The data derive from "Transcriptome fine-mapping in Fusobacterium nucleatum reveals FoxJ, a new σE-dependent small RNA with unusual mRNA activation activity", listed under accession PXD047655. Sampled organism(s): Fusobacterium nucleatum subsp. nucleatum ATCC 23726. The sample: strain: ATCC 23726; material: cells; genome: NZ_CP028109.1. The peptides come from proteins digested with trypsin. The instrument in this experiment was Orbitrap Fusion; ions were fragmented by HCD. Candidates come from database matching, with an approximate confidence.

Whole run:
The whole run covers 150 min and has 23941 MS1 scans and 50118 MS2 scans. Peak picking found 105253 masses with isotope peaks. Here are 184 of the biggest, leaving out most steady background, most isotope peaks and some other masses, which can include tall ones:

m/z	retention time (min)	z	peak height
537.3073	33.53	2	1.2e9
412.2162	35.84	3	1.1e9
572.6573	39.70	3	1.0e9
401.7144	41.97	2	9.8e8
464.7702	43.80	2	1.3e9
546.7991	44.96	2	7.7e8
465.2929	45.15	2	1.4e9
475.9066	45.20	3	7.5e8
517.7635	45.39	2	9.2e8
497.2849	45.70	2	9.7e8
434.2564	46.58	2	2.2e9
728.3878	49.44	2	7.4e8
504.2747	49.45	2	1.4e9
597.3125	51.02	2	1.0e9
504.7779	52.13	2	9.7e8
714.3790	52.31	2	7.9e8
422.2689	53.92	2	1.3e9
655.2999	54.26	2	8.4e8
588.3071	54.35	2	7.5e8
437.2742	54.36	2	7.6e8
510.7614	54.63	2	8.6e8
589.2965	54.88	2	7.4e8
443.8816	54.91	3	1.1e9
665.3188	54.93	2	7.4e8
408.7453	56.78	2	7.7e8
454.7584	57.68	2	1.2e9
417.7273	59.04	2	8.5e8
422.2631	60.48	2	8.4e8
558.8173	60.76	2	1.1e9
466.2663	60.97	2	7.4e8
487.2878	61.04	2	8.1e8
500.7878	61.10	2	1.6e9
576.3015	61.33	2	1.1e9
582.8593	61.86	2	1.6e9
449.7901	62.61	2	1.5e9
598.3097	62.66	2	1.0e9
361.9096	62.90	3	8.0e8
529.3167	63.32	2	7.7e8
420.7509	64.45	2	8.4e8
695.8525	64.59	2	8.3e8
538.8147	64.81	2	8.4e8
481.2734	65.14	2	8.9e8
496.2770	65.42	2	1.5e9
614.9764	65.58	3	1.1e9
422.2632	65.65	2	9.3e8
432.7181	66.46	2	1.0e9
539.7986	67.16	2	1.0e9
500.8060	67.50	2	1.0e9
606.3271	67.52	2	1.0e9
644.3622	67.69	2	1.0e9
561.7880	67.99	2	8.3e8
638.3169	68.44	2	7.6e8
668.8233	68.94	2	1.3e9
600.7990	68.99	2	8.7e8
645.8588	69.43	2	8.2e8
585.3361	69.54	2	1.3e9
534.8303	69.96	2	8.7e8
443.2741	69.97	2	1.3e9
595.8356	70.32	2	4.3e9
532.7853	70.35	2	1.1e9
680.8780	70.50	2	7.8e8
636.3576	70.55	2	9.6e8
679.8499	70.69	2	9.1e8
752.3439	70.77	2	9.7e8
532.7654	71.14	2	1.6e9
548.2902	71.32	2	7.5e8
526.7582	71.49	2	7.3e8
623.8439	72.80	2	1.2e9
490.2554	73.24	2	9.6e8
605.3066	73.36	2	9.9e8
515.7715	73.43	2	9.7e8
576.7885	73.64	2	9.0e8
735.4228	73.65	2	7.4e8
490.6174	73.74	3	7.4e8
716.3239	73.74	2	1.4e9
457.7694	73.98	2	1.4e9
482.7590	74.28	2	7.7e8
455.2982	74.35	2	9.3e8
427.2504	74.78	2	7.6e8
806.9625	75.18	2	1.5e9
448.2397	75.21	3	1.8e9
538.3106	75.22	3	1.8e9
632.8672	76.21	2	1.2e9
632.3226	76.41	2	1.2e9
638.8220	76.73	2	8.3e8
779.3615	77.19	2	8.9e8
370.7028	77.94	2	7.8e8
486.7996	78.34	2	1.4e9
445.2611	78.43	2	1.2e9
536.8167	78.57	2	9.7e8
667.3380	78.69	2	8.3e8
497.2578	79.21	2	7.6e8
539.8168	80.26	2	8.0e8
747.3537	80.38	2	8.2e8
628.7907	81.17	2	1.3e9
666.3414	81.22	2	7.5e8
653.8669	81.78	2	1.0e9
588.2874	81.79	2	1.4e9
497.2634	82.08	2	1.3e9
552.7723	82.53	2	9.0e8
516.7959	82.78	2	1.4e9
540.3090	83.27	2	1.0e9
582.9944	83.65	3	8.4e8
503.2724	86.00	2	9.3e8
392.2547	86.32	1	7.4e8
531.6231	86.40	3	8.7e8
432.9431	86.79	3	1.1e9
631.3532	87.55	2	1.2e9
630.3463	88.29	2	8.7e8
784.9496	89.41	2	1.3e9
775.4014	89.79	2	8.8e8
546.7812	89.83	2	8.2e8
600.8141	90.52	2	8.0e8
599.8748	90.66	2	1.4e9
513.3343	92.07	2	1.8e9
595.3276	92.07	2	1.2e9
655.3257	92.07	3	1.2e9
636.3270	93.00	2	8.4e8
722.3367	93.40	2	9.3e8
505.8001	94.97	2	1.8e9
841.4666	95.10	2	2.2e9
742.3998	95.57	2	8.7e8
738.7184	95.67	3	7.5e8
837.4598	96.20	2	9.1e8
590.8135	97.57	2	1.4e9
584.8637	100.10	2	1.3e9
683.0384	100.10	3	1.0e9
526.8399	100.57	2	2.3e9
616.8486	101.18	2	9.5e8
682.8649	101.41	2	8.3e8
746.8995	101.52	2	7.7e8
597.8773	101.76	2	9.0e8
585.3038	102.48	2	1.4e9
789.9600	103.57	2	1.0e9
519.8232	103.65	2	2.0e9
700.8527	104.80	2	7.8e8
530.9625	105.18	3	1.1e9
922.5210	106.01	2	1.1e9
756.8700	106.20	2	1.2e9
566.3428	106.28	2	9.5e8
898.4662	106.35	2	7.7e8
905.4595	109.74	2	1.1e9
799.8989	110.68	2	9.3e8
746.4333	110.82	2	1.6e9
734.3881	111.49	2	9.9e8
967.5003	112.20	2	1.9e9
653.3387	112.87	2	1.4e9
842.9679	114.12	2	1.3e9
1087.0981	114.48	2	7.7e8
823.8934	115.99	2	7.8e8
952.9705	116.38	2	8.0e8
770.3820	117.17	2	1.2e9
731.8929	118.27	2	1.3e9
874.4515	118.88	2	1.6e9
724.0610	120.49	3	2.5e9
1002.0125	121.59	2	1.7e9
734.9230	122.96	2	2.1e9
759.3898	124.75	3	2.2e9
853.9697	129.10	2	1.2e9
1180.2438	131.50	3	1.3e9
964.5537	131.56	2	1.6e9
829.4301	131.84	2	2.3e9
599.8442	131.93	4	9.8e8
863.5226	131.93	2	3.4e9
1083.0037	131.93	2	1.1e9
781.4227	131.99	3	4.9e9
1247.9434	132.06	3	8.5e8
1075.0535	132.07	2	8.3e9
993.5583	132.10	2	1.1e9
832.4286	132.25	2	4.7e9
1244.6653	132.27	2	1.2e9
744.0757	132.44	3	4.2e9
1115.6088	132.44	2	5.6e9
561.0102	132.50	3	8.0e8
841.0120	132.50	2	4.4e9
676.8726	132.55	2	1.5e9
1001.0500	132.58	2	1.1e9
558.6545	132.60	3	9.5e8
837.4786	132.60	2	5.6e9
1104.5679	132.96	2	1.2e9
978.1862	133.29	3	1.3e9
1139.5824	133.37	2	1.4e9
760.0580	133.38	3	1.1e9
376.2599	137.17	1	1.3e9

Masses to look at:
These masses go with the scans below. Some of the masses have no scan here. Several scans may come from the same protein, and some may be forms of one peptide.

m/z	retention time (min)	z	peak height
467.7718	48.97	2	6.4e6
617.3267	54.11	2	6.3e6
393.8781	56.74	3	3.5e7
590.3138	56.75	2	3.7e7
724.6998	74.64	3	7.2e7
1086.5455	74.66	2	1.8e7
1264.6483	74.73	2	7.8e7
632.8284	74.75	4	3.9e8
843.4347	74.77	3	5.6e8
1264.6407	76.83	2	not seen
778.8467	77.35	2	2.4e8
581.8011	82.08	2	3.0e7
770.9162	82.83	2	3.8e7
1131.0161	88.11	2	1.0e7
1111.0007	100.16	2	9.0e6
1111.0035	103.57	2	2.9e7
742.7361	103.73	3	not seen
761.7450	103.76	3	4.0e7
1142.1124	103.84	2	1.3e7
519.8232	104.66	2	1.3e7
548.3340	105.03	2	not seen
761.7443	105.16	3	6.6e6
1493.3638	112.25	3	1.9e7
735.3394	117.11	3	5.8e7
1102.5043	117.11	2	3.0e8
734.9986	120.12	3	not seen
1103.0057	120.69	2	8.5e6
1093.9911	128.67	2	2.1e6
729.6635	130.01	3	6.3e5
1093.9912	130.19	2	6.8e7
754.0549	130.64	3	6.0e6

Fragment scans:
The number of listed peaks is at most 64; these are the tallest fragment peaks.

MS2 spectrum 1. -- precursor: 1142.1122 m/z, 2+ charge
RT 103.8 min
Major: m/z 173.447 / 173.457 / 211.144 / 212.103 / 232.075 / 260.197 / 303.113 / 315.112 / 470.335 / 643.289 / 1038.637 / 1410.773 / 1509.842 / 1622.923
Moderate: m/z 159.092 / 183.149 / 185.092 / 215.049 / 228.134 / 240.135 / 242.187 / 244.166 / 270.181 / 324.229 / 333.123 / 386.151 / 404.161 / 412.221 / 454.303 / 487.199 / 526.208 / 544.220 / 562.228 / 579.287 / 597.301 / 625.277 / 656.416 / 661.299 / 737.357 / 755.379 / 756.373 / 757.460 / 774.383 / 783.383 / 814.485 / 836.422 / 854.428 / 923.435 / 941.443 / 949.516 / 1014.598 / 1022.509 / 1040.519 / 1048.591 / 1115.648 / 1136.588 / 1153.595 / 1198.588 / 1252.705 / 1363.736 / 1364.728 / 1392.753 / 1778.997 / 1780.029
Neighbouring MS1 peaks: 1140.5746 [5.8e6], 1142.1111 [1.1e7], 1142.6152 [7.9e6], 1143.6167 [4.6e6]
Interpreted peaks: 260.197: y2 +LK; 470.335: y4 +PI; 656.416: y5 +W; 757.460: y6 +T; 814.485: y7 +G; 1014.598: y9 +SL; 1115.648: y10 +T; 1252.705: y11 +H; 1410.773: y13 +SA; 1509.842: y14 +V; 1622.923: y15 +I; 232.075: b2 +AC(+57.02); 303.113: b3 +A; 404.161: b4 +T; 562.228: b6 +TG; 661.299: b7 +V; 774.383: b8 +I; 242.187: y2-H2O; 1392.753: y13-H2O; 386.151: b4-H2O; 487.199: b5-H2O; 544.220: b6-H2O; 643.289: b7-H2O; 756.373: b8-H2O; 183.149: internal PI-CO; 211.144: internal PI; 270.181: internal GVI; 315.112: internal C(+57.02)AT-H2O; 324.229: internal PIL; 333.123: internal C(+57.02)AT; 159.092: immonium W
Peptide matches:
* AC(+57.02)ATTGVIVSAHTSLGTWPILK, very high, 99%

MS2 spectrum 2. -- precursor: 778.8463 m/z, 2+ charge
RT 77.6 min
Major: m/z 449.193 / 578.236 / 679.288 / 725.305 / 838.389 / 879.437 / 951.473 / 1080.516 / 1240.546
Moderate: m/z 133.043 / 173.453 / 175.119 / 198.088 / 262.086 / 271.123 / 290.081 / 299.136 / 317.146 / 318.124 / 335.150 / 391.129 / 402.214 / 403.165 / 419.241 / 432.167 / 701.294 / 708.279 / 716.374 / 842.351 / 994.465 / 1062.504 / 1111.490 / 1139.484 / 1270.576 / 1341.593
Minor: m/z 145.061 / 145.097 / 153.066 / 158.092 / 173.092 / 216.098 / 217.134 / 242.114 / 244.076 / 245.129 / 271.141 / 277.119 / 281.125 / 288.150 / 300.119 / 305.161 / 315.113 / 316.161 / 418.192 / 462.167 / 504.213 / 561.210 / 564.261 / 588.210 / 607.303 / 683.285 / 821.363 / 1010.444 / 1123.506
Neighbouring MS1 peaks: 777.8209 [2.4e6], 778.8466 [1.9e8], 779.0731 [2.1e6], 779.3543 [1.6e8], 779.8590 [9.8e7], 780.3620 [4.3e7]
Interpreted peaks: 175.119: y1 +R; 335.150: y2 +C(+57.02); 449.193: y3 +N; 578.236: y4 +E; 725.305: y5 +F; 838.389: y6 +I; 951.473: y7 +L; 1080.516: y8 +E; 1240.546: y9 +C(+57.02); 1341.593: y10 +T; 145.061: b2 +GS; 216.098: b3 +A; 317.146: b4 +T; 158.092: y1-NH3; 318.124: y2-NH3; 432.167: y3-NH3; 561.210: y4-NH3; 708.279: y5-NH3; 821.363: y6-NH3; 1062.504: y8-H2O; 198.088: b3-H2O; 299.136: b4-H2O; 588.210: b6-H2O; 701.294: b7-H2O; 145.097: internal AT-CO; 173.092: internal AT; 244.076: internal TC(+57.02)-H2O; 262.086: internal TC(+57.02); 277.119: internal FE; 290.081: internal C(+57.02)E; 391.129: internal TC(+57.02)E; 403.165: internal C(+57.02)EL; 462.167: internal ATC(+57.02)E; 504.213: internal TC(+57.02)EL; 133.043: immonium C(cam)
Peptide matches:
* GSATC(+57.02)ELIFENC(+57.02)R, very high, 99%

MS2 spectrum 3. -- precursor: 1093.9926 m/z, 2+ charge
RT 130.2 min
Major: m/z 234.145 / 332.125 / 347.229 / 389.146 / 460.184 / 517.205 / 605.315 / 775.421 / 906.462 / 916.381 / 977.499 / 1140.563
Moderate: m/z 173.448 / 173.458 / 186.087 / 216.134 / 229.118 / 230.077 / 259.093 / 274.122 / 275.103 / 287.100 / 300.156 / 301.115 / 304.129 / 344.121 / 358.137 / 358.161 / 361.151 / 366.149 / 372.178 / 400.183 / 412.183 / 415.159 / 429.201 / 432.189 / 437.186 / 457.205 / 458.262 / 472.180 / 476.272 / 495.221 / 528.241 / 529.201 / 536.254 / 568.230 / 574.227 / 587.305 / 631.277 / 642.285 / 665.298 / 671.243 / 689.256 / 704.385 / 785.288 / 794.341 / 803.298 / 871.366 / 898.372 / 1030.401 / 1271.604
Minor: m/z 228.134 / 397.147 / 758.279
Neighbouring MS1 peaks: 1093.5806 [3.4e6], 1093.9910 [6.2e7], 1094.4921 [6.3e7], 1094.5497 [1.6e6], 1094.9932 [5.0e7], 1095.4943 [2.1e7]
Interpreted peaks: 234.145: y2 +SK; 347.229: y3 +L; 476.272: y4 +E; 605.315: y5 +E; 704.385: y6 +V; 775.421: y7 +A; 906.462: y8 +M; 977.499: y9 +A; 1140.563: y10 +Y; 1271.604: y11 +M; 275.103: b2 +(-17.03)-QY; 332.125: b3 +G; 389.146: b4 +G; 460.184: b5 +A; 517.205: b6 +G; 574.227: b7 +G; 689.256: b8 +D; 803.298: b9 +N; 916.381: b10 +L; 216.134: y2-H2O; 458.262: y4-H2O; 587.305: y5-H2O; 671.243: b8-H2O; 785.288: b9-H2O; 898.372: b10-H2O; 1030.401: b11-NH3; 304.129: a3; 361.151: a4; 432.189: a5; 186.087: internal GGA; 228.134: internal NL; 229.118: internal VE; 230.077: internal DN; 259.093: internal EE; 274.122: internal AMA; 287.100: internal GDN; 300.156: internal AVE; 301.115: internal AGGD; 344.121: internal GGDN; 358.161: internal VEE; 366.149: internal MYA; 372.178: internal EEL; 400.183: internal GDNL; 429.201: internal AVEE; 437.186: internal YAMA
Peptide matches:
* (-17.03)-QYGGAGGDNLMYAMAVEELSK, very high, 99%

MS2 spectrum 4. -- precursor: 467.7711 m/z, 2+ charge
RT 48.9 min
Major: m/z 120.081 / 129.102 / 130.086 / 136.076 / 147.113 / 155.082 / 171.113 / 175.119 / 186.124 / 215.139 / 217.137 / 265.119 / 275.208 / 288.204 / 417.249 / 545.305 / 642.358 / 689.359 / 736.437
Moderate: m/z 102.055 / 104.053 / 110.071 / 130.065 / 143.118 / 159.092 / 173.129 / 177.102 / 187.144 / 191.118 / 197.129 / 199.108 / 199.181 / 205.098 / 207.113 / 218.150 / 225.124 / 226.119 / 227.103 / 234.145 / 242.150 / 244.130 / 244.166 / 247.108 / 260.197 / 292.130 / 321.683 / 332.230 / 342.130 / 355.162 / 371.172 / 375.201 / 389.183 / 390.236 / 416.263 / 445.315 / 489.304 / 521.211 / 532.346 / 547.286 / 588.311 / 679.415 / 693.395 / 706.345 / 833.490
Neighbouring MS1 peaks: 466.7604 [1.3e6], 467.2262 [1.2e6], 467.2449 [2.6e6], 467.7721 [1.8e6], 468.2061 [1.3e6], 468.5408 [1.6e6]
Interpreted peaks: 147.113: y1 +K; 275.208: y2 +K; 332.230: y3 +G; 445.315: y4 +I; 532.346: y5 +S; 679.415: y6 +F; 736.437: y7 +G; 833.490: y8 +P; 417.249: y8++; 199.108: b2 +TP; 129.102: y1-H2O; 130.086: y1-NH3; 171.113: a2; 292.130: internal GFS; 389.183: internal PGFS; 120.081: immonium F
Peptide matches:
* TPGFSIGKK, very high, 99%

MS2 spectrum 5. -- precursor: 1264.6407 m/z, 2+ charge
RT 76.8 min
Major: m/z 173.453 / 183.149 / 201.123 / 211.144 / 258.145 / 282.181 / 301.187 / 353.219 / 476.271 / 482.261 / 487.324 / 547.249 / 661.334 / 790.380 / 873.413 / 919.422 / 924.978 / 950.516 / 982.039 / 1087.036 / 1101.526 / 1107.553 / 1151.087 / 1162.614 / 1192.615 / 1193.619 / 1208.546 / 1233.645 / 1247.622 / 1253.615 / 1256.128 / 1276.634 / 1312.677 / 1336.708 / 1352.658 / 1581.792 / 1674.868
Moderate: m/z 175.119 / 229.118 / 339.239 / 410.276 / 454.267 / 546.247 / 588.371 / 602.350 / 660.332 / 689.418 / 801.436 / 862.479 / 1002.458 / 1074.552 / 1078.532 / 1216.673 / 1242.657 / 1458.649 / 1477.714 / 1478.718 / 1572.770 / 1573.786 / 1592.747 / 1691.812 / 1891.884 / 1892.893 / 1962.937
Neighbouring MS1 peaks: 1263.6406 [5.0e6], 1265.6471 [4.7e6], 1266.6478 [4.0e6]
Interpreted peaks: 476.271: y4; 801.436: y7 +PVE; 1233.645: y10 +ERF; 229.118: b2 +EV; 454.267: b4 +KP; 258.145: y2-H2O; 201.123: a2; 1256.128: p-NH3++
Peptide matches:
* EVKPIAAEVDENERFPVETVEK, low, 60%
* HYFGM(+15.99)KALRTTVGVAYENELGR, very low, 15%
* other, very low, 25%

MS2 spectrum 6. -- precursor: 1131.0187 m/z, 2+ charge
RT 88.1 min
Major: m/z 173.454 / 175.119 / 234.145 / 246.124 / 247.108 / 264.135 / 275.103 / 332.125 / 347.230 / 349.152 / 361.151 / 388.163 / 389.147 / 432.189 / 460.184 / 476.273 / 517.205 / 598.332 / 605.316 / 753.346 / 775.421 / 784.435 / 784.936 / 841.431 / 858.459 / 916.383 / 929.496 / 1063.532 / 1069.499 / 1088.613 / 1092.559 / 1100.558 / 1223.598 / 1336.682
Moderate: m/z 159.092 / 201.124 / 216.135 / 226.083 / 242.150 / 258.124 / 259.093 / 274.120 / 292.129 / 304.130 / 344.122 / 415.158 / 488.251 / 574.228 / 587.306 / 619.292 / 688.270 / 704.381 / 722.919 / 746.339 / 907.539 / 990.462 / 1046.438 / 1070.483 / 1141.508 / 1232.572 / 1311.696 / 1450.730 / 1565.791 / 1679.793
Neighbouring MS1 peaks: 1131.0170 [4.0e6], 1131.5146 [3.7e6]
Interpreted peaks: no ion series assigned
Peptide matches: no confident match

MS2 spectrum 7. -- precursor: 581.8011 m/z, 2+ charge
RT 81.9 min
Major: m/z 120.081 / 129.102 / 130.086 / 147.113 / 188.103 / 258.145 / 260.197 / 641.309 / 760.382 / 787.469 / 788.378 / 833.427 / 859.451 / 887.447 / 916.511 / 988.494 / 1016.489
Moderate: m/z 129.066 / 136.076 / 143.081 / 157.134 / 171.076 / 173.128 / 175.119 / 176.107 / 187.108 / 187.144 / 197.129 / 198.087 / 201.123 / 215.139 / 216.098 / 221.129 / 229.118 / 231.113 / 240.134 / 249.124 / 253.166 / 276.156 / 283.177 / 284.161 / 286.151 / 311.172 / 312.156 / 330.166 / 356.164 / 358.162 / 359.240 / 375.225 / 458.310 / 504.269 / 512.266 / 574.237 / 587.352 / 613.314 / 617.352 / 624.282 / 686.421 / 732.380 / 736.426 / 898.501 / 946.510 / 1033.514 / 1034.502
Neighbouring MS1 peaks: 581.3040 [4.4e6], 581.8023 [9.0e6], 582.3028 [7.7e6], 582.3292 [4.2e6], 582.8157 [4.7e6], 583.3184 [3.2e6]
Interpreted peaks: 147.113: y1 +K; 276.156: y2 +E; 375.225: y3 +V; 356.164: b3 +(-17.03)-QMI; 512.266: b4 +R; 641.309: b5 +E; 788.378: b6 +F; 887.447: b7 +V; 1016.489: b8 +E; 129.102: y1-H2O; 130.086: y1-NH3; 258.145: y2-H2O; 624.282: b5-NH3; 312.156: b5-H2O++; 613.314: a5; 760.382: a6; 859.451: a7; 988.494: a8; 201.123: internal VE-CO; 229.118: internal VE; 286.151: internal RE; 120.081: immonium F
Peptide matches:
* (-17.03)-QMIREFVEK, very high, 99%

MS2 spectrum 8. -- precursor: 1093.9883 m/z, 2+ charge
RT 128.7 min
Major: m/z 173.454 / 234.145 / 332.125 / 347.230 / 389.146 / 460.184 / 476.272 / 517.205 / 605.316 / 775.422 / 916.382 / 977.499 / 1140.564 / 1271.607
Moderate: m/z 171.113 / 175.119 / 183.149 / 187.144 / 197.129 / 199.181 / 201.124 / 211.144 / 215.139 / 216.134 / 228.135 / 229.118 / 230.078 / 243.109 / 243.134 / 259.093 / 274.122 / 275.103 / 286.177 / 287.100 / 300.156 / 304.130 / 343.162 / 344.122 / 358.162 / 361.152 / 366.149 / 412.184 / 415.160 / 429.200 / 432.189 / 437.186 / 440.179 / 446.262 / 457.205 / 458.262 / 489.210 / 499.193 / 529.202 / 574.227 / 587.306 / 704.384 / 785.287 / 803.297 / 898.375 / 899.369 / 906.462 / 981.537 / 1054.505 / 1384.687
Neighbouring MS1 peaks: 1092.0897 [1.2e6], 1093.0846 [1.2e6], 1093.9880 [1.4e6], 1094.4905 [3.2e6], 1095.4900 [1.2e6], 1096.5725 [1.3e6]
The same precursor as scan 3, but 2 min earlier. Recurring here: that scan's y4, y5, y6, y7, y8, y9, y10 and y11.
Interpreted peaks: 234.145: y2 +SK; 347.230: y3 +L; 476.272: y4 +E; 605.316: y5 +E; 704.384: y6 +V; 775.422: y7 +A; 906.462: y8 +M; 977.499: y9 +A; 1140.564: y10 +Y; 1271.607: y11 +M; 1384.687: y12 +L; 275.103: b2 +(-17.03)-QY; 332.125: b3 +G; 389.146: b4 +G; 460.184: b5 +A; 517.205: b6 +G; 574.227: b7 +G; 803.297: b9 +DN; 916.382: b10 +L; 216.134: y2-H2O; 458.262: y4-H2O; 587.306: y5-H2O; 499.193: b6-H2O; 785.287: b9-H2O; 898.375: b10-H2O; 304.130: a3; 361.152: a4; 432.189: a5; 489.210: a6; 171.113: internal AV; 201.124: internal LS; 215.139: internal EL-CO; 228.135: internal NL; 229.118: internal VE; 230.078: internal DN; 243.109: internal GGAG; 243.134: internal EL; 259.093: internal EE; 274.122: internal AMA; 287.100: internal GDN; 300.156: internal AVE; 343.162: internal DNL; 344.122: internal GGDN; 358.162: internal VEE; 366.149: internal MYA; 429.200: internal AVEE; 437.186: internal YAMA
Peptide matches:
* (-17.03)-QYGGAGGDNLMYAMAVEELSK, very high, 99%

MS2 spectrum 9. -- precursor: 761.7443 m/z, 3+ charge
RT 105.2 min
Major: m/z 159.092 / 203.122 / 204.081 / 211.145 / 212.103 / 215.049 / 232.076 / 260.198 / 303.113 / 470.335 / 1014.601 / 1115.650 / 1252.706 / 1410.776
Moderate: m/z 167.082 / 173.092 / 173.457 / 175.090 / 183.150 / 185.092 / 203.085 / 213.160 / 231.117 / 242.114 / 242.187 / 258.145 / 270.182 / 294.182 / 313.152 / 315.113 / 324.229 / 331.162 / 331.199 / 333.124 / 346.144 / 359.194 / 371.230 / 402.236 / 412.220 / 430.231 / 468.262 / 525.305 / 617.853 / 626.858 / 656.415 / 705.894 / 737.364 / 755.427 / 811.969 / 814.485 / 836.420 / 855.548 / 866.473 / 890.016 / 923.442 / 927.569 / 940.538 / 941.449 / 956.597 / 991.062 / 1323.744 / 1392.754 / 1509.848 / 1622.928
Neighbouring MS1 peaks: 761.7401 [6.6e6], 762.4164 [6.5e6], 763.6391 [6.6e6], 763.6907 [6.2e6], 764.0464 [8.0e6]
The same neutral mass as scan 1, in a different charge state. The peaks in common include scan 1's y5, y7, y9, y10, y11, y13, y14 and y15.
Interpreted peaks: 260.198: y2 +LK; 470.335: y4 +PI; 656.415: y5 +W; 814.485: y7 +GT; 927.569: y8 +L; 1014.601: y9 +S; 1115.650: y10 +T; 1252.706: y11 +H; 626.858: y11++; 1323.744: y12 +A; 1410.776: y13 +S; 705.894: y13++; 1509.848: y14 +V; 755.427: y14++; 1622.928: y15 +I; 811.969: y15++; 890.016: y17++ +GV; 940.538: y18++ +T; 991.062: y19++ +T; 232.076: b2 +AC(+57.02); 303.113: b3 +A; 242.187: y2-H2O; 617.853: y11-H2O++; 204.081: a2; 173.092: internal AT; 183.150: internal PI-CO; 211.145: internal PI; 213.160: internal VI; 258.145: internal TGV; 270.182: internal GVI; 315.113: internal C(+57.02)AT-H2O; 324.229: internal PIL; 331.162: internal ATTG; 333.124: internal C(+57.02)AT; 359.194: internal TTGV; 371.230: internal TGVI; 159.092: immonium W
Peptide matches:
* AC(+57.02)ATTGVIVSAHTSLGTWPILK, very high, 99%

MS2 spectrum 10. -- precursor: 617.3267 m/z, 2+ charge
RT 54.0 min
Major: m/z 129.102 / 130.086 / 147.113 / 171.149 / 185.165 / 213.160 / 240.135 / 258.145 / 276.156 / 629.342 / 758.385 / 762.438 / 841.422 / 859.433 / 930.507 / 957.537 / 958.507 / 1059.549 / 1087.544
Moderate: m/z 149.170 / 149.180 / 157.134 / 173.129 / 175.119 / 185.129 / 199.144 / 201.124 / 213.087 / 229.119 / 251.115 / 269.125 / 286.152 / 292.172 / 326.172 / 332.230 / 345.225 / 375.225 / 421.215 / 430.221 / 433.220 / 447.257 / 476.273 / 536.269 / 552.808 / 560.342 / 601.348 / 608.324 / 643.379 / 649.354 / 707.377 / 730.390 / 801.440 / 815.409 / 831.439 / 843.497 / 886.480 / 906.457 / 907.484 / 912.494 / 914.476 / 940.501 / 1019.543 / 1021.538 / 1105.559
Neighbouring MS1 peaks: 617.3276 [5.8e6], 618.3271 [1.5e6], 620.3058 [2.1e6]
Interpreted peaks: 147.113: y1 +K; 276.156: y2 +E; 375.225: y3 +V; 476.273: y4 +T; 801.440: y7 +PVE; 552.808: y9++ +RF; 286.152: b2 +ER; 433.220: b3 +F; 629.342: b5 +PV; 758.385: b6 +E; 859.433: b7 +T; 430.221: b7++; 958.507: b8 +V; 1087.544: b9 +E; 129.102: y1-H2O; 130.086: y1-NH3; 258.145: y2-H2O; 269.125: b2-NH3; 841.422: b7-H2O; 421.215: b7-H2O++; 601.348: a5; 730.390: a6; 831.439: a7; 930.507: a8; 1059.549: a9; 608.324: p-H2O++; 173.129: internal TV-CO; 201.124: internal TV; 229.119: internal VE; 326.172: internal PVE
Peptide matches:
* ERFPVETVEK, very high, 99%

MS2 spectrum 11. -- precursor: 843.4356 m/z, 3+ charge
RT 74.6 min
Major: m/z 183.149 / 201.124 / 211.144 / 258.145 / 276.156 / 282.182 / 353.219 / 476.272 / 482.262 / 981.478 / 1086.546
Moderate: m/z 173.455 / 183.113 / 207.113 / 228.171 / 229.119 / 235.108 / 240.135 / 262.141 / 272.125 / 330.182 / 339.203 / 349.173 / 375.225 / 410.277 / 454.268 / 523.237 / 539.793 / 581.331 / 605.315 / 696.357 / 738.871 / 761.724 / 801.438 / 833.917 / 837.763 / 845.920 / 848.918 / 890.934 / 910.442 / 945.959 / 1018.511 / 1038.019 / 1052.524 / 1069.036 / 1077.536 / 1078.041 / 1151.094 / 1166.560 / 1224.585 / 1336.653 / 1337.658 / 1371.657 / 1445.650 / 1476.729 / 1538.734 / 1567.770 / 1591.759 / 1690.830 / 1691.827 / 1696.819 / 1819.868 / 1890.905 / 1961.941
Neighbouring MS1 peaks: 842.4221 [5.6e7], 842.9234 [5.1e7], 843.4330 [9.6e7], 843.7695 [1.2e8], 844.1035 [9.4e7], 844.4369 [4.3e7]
Against scan 10, the neutral mass is about 1294.65 Da heavier. Shared peaks include scan 10's y2, y3, y4 and y7. Moved by the same mass, divided by the ion's charge: that scan's b7++ to 1077.536 (b19++ here).
Interpreted peaks: 276.156: y2 +EK; 375.225: y3 +V; 476.272: y4 +T; 605.315: y5 +E; 801.438: y7 +PV; 1476.729: y12; 738.871: y12++; 1591.759: y13 +D; 1690.830: y14 +V; 845.920: y14++; 1819.868: y15 +E; 910.442: y15++; 1890.905: y16 +A; 945.959: y16++; 1961.941: y17 +A; 981.478: y17++; 1038.019: y18++ +I; 1086.546: y19++ +P; 229.119: b2 +EV; 454.268: b4 +KP; 1077.536: b19++; 258.145: y2-H2O; 1078.041: y19-NH3++; 339.203: b3-H2O; 1018.511: b18-NH3++; 1069.036: b19-NH3++; 201.124: a2; 837.763: p-NH3+++; 183.149: internal PI-CO; 211.144: internal PI; 228.171: internal VK; 272.125: internal AAE; 282.182: internal PIA; 353.219: internal PIAA; 410.277: internal KPIA; 482.262: internal PIAAE; 581.331: internal PIAAEV; 1691.827: y14 13C
Peptide matches:
* EVKPIAAEVDENERFPVETVEK, very high, 99%

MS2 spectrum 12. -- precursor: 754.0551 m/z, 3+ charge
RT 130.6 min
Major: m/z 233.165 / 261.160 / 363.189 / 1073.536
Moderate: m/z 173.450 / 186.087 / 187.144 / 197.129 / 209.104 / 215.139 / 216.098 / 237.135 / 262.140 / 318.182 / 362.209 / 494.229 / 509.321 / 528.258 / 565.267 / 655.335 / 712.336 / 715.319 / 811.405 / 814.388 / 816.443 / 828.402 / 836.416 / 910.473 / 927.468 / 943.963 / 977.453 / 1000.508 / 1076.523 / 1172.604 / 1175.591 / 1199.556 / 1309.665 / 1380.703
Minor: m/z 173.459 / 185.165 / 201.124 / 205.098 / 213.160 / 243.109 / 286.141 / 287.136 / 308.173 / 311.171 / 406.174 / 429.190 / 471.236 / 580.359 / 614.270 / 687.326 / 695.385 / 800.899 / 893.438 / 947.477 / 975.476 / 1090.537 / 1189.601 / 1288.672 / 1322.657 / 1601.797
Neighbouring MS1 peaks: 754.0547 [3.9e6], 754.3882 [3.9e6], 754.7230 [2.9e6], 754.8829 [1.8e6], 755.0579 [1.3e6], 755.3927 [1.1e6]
Interpreted peaks: 262.140: y2 +DK; 363.189: y3 +T; 494.229: y4 +M; 565.267: y5 +A; 712.336: y6 +F; 811.405: y7 +V; 910.473: y8 +V; 1073.536: y9 +Y; 1172.604: y10 +V; 1309.665: y11 +H; 655.335: y11++; 1380.703: y12 +A; 800.899: y14++ +GY; 836.416: y15++ +A; 893.438: y16++ +N; 943.963: y17++ +T; 1000.508: y18++ +I; 261.160: b2 +IF; 233.165: a2; 186.087: internal NA; 187.144: internal IT-CO; 197.129: internal IT-H2O; 209.104: internal AH; 215.139: internal IT; 216.098: internal TN; 237.135: internal HV; 243.109: internal NAG; 287.136: internal TNA; 308.173: internal AHV; 318.182: internal VFA; 362.209: internal FIT; 406.174: internal NAGY; 429.190: internal GYAH; 471.236: internal YAHV
Peptide matches:
* IFITNAGYAHVYVVFAMTDK, very high, 99%

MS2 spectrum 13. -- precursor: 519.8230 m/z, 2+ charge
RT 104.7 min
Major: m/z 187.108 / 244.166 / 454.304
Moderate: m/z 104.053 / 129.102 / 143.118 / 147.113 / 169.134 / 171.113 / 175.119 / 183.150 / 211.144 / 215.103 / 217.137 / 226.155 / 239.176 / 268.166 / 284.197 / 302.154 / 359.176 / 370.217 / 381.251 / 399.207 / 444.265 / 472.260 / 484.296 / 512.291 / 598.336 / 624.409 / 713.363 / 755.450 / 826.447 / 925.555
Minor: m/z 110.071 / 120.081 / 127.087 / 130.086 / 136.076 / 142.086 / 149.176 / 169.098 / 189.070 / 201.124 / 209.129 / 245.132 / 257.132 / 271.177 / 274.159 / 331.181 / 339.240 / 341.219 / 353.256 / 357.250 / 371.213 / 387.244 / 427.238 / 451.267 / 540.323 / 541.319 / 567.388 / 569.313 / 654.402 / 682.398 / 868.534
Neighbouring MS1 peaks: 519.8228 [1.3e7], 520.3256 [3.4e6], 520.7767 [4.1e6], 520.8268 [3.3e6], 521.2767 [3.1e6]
Interpreted peaks: 147.113: y1 +K; 244.166: y2 +P; 357.250: y3 +I; 454.304: y4 +P; 567.388: y5 +I; 624.409: y6 +G; 755.450: y7 +M; 868.534: y8 +I; 925.555: y9 +G; 171.113: b2 +IG; 284.197: b3 +I; 472.260: b5 +MG; 682.398: b7 +IP; 129.102: y1-H2O; 130.086: y1-NH3; 226.155: y2-H2O; 339.240: y3-H2O; 143.118: a2; 444.265: a5; 654.402: a7; 183.150: internal IP-CO; 189.070: internal MG; 211.144: internal IP; 217.137: internal IM-CO; 245.132: internal IM; 268.166: internal GIP; 302.154: internal GIM; 359.176: internal GIMG; 381.251: internal GIPI; 399.207: internal MGIP; 104.053: immonium M
Peptide matches:
* IGIMGIPIPK, very high, 99%
Looks chimeric with: DVLDFYLR (2+), giving 175.119: y1; 215.103: b2; 451.267: y3; 598.336: y4; 713.363: y5; 826.447: y6

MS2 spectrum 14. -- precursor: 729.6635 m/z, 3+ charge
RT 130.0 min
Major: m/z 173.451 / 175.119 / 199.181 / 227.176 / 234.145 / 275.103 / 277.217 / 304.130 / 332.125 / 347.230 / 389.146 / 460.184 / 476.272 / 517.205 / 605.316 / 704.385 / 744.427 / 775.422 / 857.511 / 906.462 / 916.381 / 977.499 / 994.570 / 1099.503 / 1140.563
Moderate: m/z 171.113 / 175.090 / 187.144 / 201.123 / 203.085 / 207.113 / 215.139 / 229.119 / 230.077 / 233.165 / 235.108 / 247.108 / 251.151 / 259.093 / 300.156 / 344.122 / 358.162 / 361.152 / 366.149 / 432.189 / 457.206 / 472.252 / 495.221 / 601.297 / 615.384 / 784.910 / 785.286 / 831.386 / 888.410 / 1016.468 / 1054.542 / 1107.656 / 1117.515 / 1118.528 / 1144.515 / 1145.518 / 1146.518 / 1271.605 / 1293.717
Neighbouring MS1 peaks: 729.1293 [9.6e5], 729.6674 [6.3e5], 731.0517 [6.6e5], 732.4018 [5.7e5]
The same neutral mass as scan 3, in a different charge state and at about the same time. Shared peaks include that scan's y4, y5, y6, y7, y8, y9, y10 and y11.
Interpreted peaks: 234.145: y2 +SK; 347.230: y3 +L; 476.272: y4 +E; 605.316: y5 +E; 704.385: y6 +V; 775.422: y7 +A; 906.462: y8 +M; 977.499: y9 +A; 1140.563: y10 +Y; 1271.605: y11 +M; 275.103: b2 +(-17.03)-QY; 332.125: b3 +G; 389.146: b4 +G; 460.184: b5 +A; 517.205: b6 +G; 916.381: b10; 785.286: b9-H2O; 247.108: a2; 304.130: a3; 361.152: a4; 432.189: a5; 171.113: internal AV; 175.090: internal AM-CO; 201.123: internal LS; 203.085: internal AM; 207.113: internal YA-CO; 229.119: internal VE; 230.077: internal DN; 235.108: internal YA; 259.093: internal EE; 300.156: internal AVE; 344.122: internal GGDN; 358.162: internal VEE; 366.149: internal MYA
Peptide matches:
* (-17.03)-QYGGAGGDNLMYAMAVEELSK, very high, 99%

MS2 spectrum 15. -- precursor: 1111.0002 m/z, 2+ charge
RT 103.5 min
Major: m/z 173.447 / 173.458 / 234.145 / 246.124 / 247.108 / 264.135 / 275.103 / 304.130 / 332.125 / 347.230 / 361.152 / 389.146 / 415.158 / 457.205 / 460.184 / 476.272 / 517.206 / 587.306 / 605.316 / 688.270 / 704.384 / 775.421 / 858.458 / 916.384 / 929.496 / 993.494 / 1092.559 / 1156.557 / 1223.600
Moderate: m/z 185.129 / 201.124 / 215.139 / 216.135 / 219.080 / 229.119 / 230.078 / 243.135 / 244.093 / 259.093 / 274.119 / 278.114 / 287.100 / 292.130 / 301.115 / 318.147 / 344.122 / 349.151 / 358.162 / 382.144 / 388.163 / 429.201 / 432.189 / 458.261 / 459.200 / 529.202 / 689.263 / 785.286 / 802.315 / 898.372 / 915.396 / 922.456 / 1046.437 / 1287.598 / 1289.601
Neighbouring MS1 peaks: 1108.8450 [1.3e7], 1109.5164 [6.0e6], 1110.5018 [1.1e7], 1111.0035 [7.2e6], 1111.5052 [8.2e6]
Interpreted peaks: 234.145: y2 +SK; 347.230: y3 +L; 476.272: y4 +E; 605.316: y5 +E; 704.384: y6 +V; 775.421: y7 +A; 922.456: y8 +M(+15.99); 993.494: y9 +A; 1156.557: y10 +Y; 1287.598: y11 +M; 292.130: b2 +QY; 349.151: b3 +G; 216.135: y2-H2O; 458.261: y4-H2O; 587.306: y5-H2O; 858.458: y8-CH4SO; 929.496: y9-CH4SO; 1092.559: y10-CH4SO; 1223.600: y11-CH4SO; 274.119: b2-H2O; 275.103: b2-NH3; 332.125: b3-NH3; 388.163: b4-H2O; 389.146: b4-NH3; 459.200: b5-H2O; 460.184: b5-NH3; 517.206: b6-NH3; 688.270: b8-H2O; 802.315: b9-H2O; 915.396: b10-H2O; 916.384: b10-NH3; 1046.437: b11-H2O; 264.135: a2; 201.124: internal LS; 215.139: internal EL-CO; 219.080: internal AM(+15.99); 229.119: internal VE; 230.078: internal DN; 243.135: internal EL; 259.093: internal EE; 278.114: internal YGG; 287.100: internal GDN; 301.115: internal AGGD; 318.147: internal M(+15.99)AV; 344.122: internal GGDN; 358.162: internal VEE; 382.144: internal YAM(+15.99); 429.201: internal AVEE
Peptide matches:
* QYGGAGGDNLMYAM(+15.99)AVEELSK picked at isotope +1, high, 90%

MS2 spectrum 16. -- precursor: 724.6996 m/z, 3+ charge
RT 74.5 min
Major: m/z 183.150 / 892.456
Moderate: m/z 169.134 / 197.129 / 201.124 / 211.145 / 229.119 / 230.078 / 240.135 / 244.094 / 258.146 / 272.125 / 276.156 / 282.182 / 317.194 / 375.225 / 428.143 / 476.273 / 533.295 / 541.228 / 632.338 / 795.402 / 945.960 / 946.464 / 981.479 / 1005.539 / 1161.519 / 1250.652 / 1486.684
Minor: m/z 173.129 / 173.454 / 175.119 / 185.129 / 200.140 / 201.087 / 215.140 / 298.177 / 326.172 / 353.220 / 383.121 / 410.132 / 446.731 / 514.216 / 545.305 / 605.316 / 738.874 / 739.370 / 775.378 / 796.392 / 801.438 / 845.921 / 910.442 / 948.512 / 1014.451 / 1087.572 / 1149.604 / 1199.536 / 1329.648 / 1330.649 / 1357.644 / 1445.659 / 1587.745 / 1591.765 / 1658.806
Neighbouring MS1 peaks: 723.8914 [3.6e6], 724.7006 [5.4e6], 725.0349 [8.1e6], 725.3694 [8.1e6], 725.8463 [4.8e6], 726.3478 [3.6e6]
Against scan 11, the neutral mass is about 356.21 Da lighter. Shared peaks include scan 11's y5, y7, y12++, y13, y14++, y15++, y16++ and y17++.
Interpreted peaks: 276.156: y2 +EK; 375.225: y3 +V; 476.273: y4 +T; 605.316: y5 +E; 801.438: y7 +PV; 948.512: y8 +F; 738.874: y12++; 1591.765: y13 +D; 796.392: y13++; 845.921: y14++ +V; 910.442: y15++ +E; 945.960: y16++ +A; 981.479: y17++ +A; 211.145: b2 +PI; 282.182: b3 +A; 353.220: b4 +A; 258.146: y2-H2O; 1087.572: y9-NH3; 183.150: a2; 169.134: internal PV-CO; 173.129: internal TV-CO; 185.129: internal IA; 197.129: internal PV; 201.087: internal AE; 201.124: internal TV; 229.119: internal EV; 244.094: internal EN; 272.125: internal AAE; 326.172: internal PVE; 739.370: y12++ 13C; 946.464: y16++ 13C
Peptide matches:
* PIAAEVDENERFPVETVEK, very high, 99%

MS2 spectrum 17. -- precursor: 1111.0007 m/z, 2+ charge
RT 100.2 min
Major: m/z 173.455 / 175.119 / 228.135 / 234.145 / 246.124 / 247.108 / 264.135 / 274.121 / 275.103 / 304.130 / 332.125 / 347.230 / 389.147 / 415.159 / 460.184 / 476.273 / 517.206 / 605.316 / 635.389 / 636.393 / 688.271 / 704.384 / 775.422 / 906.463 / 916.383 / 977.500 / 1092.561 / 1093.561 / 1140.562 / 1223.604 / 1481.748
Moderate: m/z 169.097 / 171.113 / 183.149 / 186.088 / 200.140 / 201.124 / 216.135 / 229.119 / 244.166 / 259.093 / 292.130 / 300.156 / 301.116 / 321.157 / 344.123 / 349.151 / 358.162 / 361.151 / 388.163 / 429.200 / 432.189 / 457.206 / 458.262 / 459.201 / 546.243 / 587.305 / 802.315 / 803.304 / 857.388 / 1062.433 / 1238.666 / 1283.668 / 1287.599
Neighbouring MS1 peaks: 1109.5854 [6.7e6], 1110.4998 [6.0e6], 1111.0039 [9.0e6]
Interpreted peaks: 234.145: y2 +SK; 347.230: y3 +L; 476.273: y4 +E; 605.316: y5 +E; 704.384: y6 +V; 775.422: y7 +A; 906.463: y8 +M; 977.500: y9 +A; 1140.562: y10 +Y; 1287.599: y11 +M(+15.99); 292.130: b2 +QY; 349.151: b3 +G; 216.135: y2-H2O; 458.262: y4-H2O; 587.305: y5-H2O; 1223.604: y11-CH4SO; 274.121: b2-H2O; 275.103: b2-NH3; 332.125: b3-NH3; 388.163: b4-H2O; 389.147: b4-NH3; 459.201: b5-H2O; 460.184: b5-NH3; 517.206: b6-NH3; 688.271: b8-H2O; 802.315: b9-H2O; 803.304: b9-NH3; 916.383: b10-NH3; 1062.433: b11-H2O; 264.135: a2; 321.157: a3; 171.113: internal AV; 186.088: internal GGA; 200.140: internal NL-CO; 201.124: internal LS; 228.135: internal NL; 229.119: internal VE; 259.093: internal EE; 300.156: internal AVE; 301.116: internal AGGD; 344.123: internal GGDN; 358.162: internal VEE; 429.200: internal AVEE
Peptide matches:
* QYGGAGGDNLM(+15.99)YAMAVEELSK picked at isotope +1, high, 90%

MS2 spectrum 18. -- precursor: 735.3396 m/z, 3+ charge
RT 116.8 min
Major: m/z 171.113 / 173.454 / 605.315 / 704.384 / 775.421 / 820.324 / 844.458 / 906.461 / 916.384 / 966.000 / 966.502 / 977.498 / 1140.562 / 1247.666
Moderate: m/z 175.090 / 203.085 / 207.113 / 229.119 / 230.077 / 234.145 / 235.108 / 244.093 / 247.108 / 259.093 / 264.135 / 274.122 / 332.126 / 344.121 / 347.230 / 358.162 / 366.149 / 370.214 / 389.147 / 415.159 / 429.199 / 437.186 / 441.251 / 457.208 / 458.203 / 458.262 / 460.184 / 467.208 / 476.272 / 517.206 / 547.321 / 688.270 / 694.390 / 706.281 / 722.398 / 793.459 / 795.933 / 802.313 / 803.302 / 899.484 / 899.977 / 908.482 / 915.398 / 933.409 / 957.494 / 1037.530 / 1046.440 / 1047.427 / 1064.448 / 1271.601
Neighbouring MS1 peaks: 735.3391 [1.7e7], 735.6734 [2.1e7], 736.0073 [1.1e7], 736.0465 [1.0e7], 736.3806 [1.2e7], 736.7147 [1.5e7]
Relative to scan 3, this peptide measures about 17.03 Da heavier. Shared peaks include scan 3's y4, y5, y6, y7, y8, y9, y10 and y11. Shifted by that mass: scan 3's b8 to 706.281, b9 to 820.324, b10 to 933.409.
Interpreted peaks: 234.145: y2 +SK; 347.230: y3 +L; 476.272: y4 +E; 605.315: y5 +E; 704.384: y6 +V; 775.421: y7 +A; 906.461: y8 +M; 977.498: y9 +A; 1140.562: y10 +Y; 1271.601: y11 +M; 706.281: b8; 820.324: b9 +N; 933.409: b10 +L; 1064.448: b11 +M; 458.262: y4-H2O; 274.122: b2-H2O; 332.126: b3-NH3; 389.147: b4-NH3; 460.184: b5-NH3; 517.206: b6-NH3; 688.270: b8-H2O; 802.313: b9-H2O; 803.302: b9-NH3; 915.398: b10-H2O; 916.384: b10-NH3; 1046.440: b11-H2O; 1047.427: b11-NH3; 264.135: a2; 171.113: internal AV; 175.090: internal AM-CO; 203.085: internal AM; 207.113: internal YA-CO; 229.119: internal VE; 230.077: internal DN; 235.108: internal YA; 259.093: internal EE; 344.121: internal GGDN; 358.162: internal VEE; 366.149: internal MYA; 429.199: internal AVEE; 437.186: internal YAMA
Peptide matches:
* QYGGAGGDNLMYAMAVEELSK, very high, 99%

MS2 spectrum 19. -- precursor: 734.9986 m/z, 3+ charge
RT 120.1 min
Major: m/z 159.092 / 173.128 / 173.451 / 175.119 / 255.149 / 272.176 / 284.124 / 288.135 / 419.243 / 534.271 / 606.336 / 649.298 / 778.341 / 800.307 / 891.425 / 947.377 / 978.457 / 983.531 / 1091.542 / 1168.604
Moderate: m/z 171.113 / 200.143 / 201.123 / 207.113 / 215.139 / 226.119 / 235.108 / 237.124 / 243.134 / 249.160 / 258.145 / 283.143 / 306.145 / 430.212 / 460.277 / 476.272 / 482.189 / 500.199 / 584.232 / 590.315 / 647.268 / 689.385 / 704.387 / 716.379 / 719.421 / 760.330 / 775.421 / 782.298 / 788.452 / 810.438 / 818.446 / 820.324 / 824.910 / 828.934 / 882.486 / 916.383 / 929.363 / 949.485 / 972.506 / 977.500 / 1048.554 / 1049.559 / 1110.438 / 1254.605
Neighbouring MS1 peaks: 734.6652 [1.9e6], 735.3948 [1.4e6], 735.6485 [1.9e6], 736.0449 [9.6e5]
Compared with scan 3, this peptide measures about 16.00 Da heavier. The peaks in common include that scan's b10, y4, y6, y7 and y9.
Interpreted peaks: 476.272: y4; 704.387: y6 +VE; 775.421: y7 +A; 977.500: y9 +AM; 916.383: b10
Peptide matches:
* (-17.03)-QYGGAGGDNLM(+15.99)YAMAVEELSK, moderate, 80%
* (-17.03)-QYGGAGGDNLMYAM(+15.99)AVEELSK, very low, 5%
Looks chimeric with: QGDPGESEFYLSLEDDLMR (3+), giving 175.119: y1; 419.243: y3; 534.271: y4; 584.232: b6; 649.298: y5; 778.341: y6; 800.307: b8; 891.425: y7; 947.377: b9; 978.457: y8; 1091.542: y9; 1110.438: b10; 1254.605: y10

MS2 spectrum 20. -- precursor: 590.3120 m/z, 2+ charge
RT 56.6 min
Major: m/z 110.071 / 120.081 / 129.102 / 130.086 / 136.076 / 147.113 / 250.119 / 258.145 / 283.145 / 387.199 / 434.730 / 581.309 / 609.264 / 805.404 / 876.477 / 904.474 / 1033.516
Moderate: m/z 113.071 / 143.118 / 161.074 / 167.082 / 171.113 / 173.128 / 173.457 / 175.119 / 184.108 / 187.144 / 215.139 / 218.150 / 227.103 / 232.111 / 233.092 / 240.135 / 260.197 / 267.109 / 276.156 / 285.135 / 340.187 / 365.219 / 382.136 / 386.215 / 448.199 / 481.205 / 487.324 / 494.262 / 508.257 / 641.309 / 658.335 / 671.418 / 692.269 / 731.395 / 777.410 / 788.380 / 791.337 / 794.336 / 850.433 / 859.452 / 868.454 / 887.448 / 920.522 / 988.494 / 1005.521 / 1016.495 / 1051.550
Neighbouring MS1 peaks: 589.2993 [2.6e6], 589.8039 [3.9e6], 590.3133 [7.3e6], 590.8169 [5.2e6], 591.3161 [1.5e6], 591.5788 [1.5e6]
Compared with scan 7, the neutral mass is about 17.02 Da heavier. Shared peaks include that scan's y1 and y2. Shifted by that mass: scan 7's b5 to 658.335, b6 to 805.404, b7 to 904.474, b8 to 1033.516.
Interpreted peaks: 147.113: y1 +K; 276.156: y2 +E; 920.522: y7; 658.335: b5; 805.404: b6 +F; 904.474: b7 +V; 1033.516: b8 +E; 129.102: y1-H2O; 130.086: y1-NH3; 258.145: y2-H2O; 641.309: b5-NH3; 788.380: b6-NH3; 887.448: b7-NH3; 1016.495: b8-NH3; 508.257: b8-H2O++; 232.111: a2; 777.410: a6; 876.477: a7; 1005.521: a8; 581.309: p-H2O++; 120.081: immonium F
Peptide matches:
* QMIREFVEK, very high, 99%
Looks chimeric with: YFHEDVQIK (2+), giving 260.197: y2; 448.199: b3; 487.324: y4; 692.269: b5; 731.395: y6; 791.337: b6; 868.454: y7

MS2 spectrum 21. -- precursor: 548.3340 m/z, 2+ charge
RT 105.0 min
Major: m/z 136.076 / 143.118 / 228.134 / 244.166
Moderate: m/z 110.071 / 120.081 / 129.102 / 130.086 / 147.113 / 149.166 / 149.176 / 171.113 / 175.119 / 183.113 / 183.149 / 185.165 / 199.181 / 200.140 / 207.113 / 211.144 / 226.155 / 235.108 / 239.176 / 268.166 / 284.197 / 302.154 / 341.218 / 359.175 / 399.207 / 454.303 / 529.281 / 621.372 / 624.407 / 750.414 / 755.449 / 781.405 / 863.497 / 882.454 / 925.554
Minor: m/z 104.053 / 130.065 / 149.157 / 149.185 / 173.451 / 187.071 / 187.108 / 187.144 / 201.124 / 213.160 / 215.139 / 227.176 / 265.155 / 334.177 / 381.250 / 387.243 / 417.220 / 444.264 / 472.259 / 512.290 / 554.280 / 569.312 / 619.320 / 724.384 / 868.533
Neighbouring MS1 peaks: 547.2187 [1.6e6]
Against scan 13, the neutral mass is about 57.02 Da heavier. Recurring here: scan 13's y1, y2, y4, y6, y7, y8 and y9. Shifted by that mass: scan 13's b2 to 228.134, b3 to 341.218, b5 to 529.281.
Interpreted peaks: 147.113: y1 +K; 244.166: y2 +P; 454.303: y4 +PI; 284.197: y5++ +I; 624.407: y6 +G; 755.449: y7 +M; 868.533: y8 +I; 925.554: y9 +G; 171.113: b1 +(+57.02)-I; 228.134: b2 +G; 341.218: b3 +I; 472.259: b4 +M; 529.281: b5 +G; 129.102: y1-H2O; 130.086: y1-NH3; 226.155: y2-H2O; 143.118: a1; 200.140: a2; 444.264: a4; 183.149: internal IP-CO; 211.144: internal IP; 268.166: internal GIP; 302.154: internal GIM; 359.175: internal GIMG; 381.250: internal GIPI; 399.207: internal MGIP; 104.053: immonium M
Peptide matches:
* (+57.02)-IGIMGIPIPK, high, 90%

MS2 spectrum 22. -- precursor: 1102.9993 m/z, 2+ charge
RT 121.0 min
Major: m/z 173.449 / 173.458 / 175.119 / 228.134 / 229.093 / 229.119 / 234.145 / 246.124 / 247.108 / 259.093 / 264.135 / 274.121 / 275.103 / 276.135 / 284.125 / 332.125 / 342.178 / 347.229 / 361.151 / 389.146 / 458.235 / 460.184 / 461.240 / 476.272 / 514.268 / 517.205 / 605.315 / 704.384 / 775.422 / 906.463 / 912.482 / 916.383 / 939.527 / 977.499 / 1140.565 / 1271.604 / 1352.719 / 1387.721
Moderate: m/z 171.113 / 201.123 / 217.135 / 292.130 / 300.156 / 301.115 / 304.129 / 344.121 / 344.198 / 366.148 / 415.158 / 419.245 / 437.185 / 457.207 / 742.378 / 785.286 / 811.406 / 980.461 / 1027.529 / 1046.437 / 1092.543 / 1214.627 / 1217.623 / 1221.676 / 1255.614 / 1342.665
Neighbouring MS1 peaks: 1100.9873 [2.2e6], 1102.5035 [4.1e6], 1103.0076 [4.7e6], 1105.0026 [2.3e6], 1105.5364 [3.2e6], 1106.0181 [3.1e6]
Interpreted peaks: 234.145: y2 +SK; 347.229: y3 +L; 476.272: y4 +E; 605.315: y5 +E; 704.384: y6 +V; 775.422: y7 +A; 906.463: y8 +M; 977.499: y9 +A; 1140.565: y10 +Y; 1271.604: y11 +M; 275.103: b2-H2O; 332.125: b3-H2O; 389.146: b4-H2O; 460.184: b5-H2O; 517.205: b6-H2O; 916.383: b10-H2O; 171.113: internal AV; 201.123: internal LS; 228.134: internal NL; 229.119: internal VE; 259.093: internal EE; 274.121: internal AMA; 300.156: internal AVE; 301.115: internal AGGD; 344.121: internal GGDN; 366.148: internal MYA; 437.185: internal YAMA
Peptide matches:
* EYGGAGGDNLMYAMAVEELSK, very high, 98%

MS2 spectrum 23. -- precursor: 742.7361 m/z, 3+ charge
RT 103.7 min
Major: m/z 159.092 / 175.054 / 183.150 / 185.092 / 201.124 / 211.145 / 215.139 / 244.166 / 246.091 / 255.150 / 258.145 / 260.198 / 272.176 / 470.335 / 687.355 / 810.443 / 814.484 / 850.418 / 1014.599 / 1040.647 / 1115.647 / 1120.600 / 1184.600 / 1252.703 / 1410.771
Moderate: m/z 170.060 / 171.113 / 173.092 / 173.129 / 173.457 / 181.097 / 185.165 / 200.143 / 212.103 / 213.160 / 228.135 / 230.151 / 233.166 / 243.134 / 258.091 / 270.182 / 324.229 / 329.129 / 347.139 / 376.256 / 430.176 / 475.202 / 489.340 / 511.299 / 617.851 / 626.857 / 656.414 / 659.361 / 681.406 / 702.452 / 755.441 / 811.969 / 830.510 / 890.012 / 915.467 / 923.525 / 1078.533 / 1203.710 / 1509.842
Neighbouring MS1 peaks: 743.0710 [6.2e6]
Compared with scan 1, this peptide measures about 57.02 Da lighter. The peaks in common include scan 1's y4, y5, y7, y9, y10, y11, y13 and y14. Moved by the same mass: scan 1's b2 to 175.054, b3 to 246.091, b4 to 347.139.
Interpreted peaks: 260.198: y2 +LK; 470.335: y4 +PI; 656.414: y5 +W; 814.484: y7 +GT; 1014.599: y9 +SL; 1115.647: y10 +T; 1252.703: y11 +H; 626.857: y11++; 1410.771: y13 +SA; 1509.842: y14 +V; 811.969: y15++ +I; 890.012: y17++ +GV; 175.054: b2 +AC; 246.091: b3 +A; 347.139: b4 +T; 617.851: y11-H2O++; 329.129: b4-H2O; 430.176: b5-H2O; 258.145: internal TGV; 270.182: internal GVI; 324.229: internal PIL; 159.092: immonium W
Peptide matches:
* ACATTGVIVSAHTSLGTWPILK, very high, 99%

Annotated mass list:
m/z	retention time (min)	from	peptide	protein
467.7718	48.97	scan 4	TPGFSIGKK	bcd2
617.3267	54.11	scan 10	ERFPVETVEK	bcd2
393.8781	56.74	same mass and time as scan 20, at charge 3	QMIREFVEK	bcd2
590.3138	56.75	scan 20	QMIREFVEK	bcd2
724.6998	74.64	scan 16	PIAAEVDENERFPVETVEK	bcd2
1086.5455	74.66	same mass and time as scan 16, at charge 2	PIAAEVDENERFPVETVEK	bcd2
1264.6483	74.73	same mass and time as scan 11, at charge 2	EVKPIAAEVDENERFPVETVEK	bcd2
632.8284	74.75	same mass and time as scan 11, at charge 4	EVKPIAAEVDENERFPVETVEK	bcd2
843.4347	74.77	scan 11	EVKPIAAEVDENERFPVETVEK	bcd2
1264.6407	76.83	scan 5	EVKPIAAEVDENERFPVETVEK (uncertain)	bcd2, if the peptide is right
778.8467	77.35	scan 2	GSATC(+57.02)ELIFENC(+57.02)R	bcd2
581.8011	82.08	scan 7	(-17.03)-QMIREFVEK	bcd2
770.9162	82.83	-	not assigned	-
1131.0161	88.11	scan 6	not assigned	-
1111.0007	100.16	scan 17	QYGGAGGDNLM(+15.99)YAMAVEELSK picked at isotope +1	bcd2
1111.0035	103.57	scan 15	QYGGAGGDNLMYAM(+15.99)AVEELSK picked at isotope +1	bcd2
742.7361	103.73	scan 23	ACATTGVIVSAHTSLGTWPILK	bcd2
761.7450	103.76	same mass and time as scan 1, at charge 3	AC(+57.02)ATTGVIVSAHTSLGTWPILK	bcd2
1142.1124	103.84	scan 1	AC(+57.02)ATTGVIVSAHTSLGTWPILK	bcd2
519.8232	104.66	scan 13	IGIMGIPIPK	bcd2
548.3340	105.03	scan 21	(+57.02)-IGIMGIPIPK	bcd2
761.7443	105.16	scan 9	AC(+57.02)ATTGVIVSAHTSLGTWPILK	bcd2
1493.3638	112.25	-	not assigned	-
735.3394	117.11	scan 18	QYGGAGGDNLMYAMAVEELSK	bcd2
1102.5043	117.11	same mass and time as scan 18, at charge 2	QYGGAGGDNLMYAMAVEELSK	bcd2
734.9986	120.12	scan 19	(-17.03)-QYGGAGGDNLM(+15.99)YAMAVEELSK (site uncertain)	bcd2
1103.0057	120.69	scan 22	EYGGAGGDNLMYAMAVEELSK	bcd2 (or a close relative)
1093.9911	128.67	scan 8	(-17.03)-QYGGAGGDNLMYAMAVEELSK	bcd2
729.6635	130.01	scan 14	(-17.03)-QYGGAGGDNLMYAMAVEELSK	bcd2
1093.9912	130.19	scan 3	(-17.03)-QYGGAGGDNLMYAMAVEELSK	bcd2
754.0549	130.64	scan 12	IFITNAGYAHVYVVFAMTDK	bcd2

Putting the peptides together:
- Scans 1, 2, 3, 4, 7, 8, 9, 10, 11, 12, 13, 14, 15, 16, 17, 18, 19, 20, 21, 22 and 23: 11 peptides of Acyl-CoA dehydrogenase, C-terminal domain protein (bcd2, D5RDU9). These scans cover residues 14-44, 48-100, 157-176, 192-200 and 208-220 of its 381 residues. 1 of the peptides could also come from a close relative. Scan 5 may belong here too.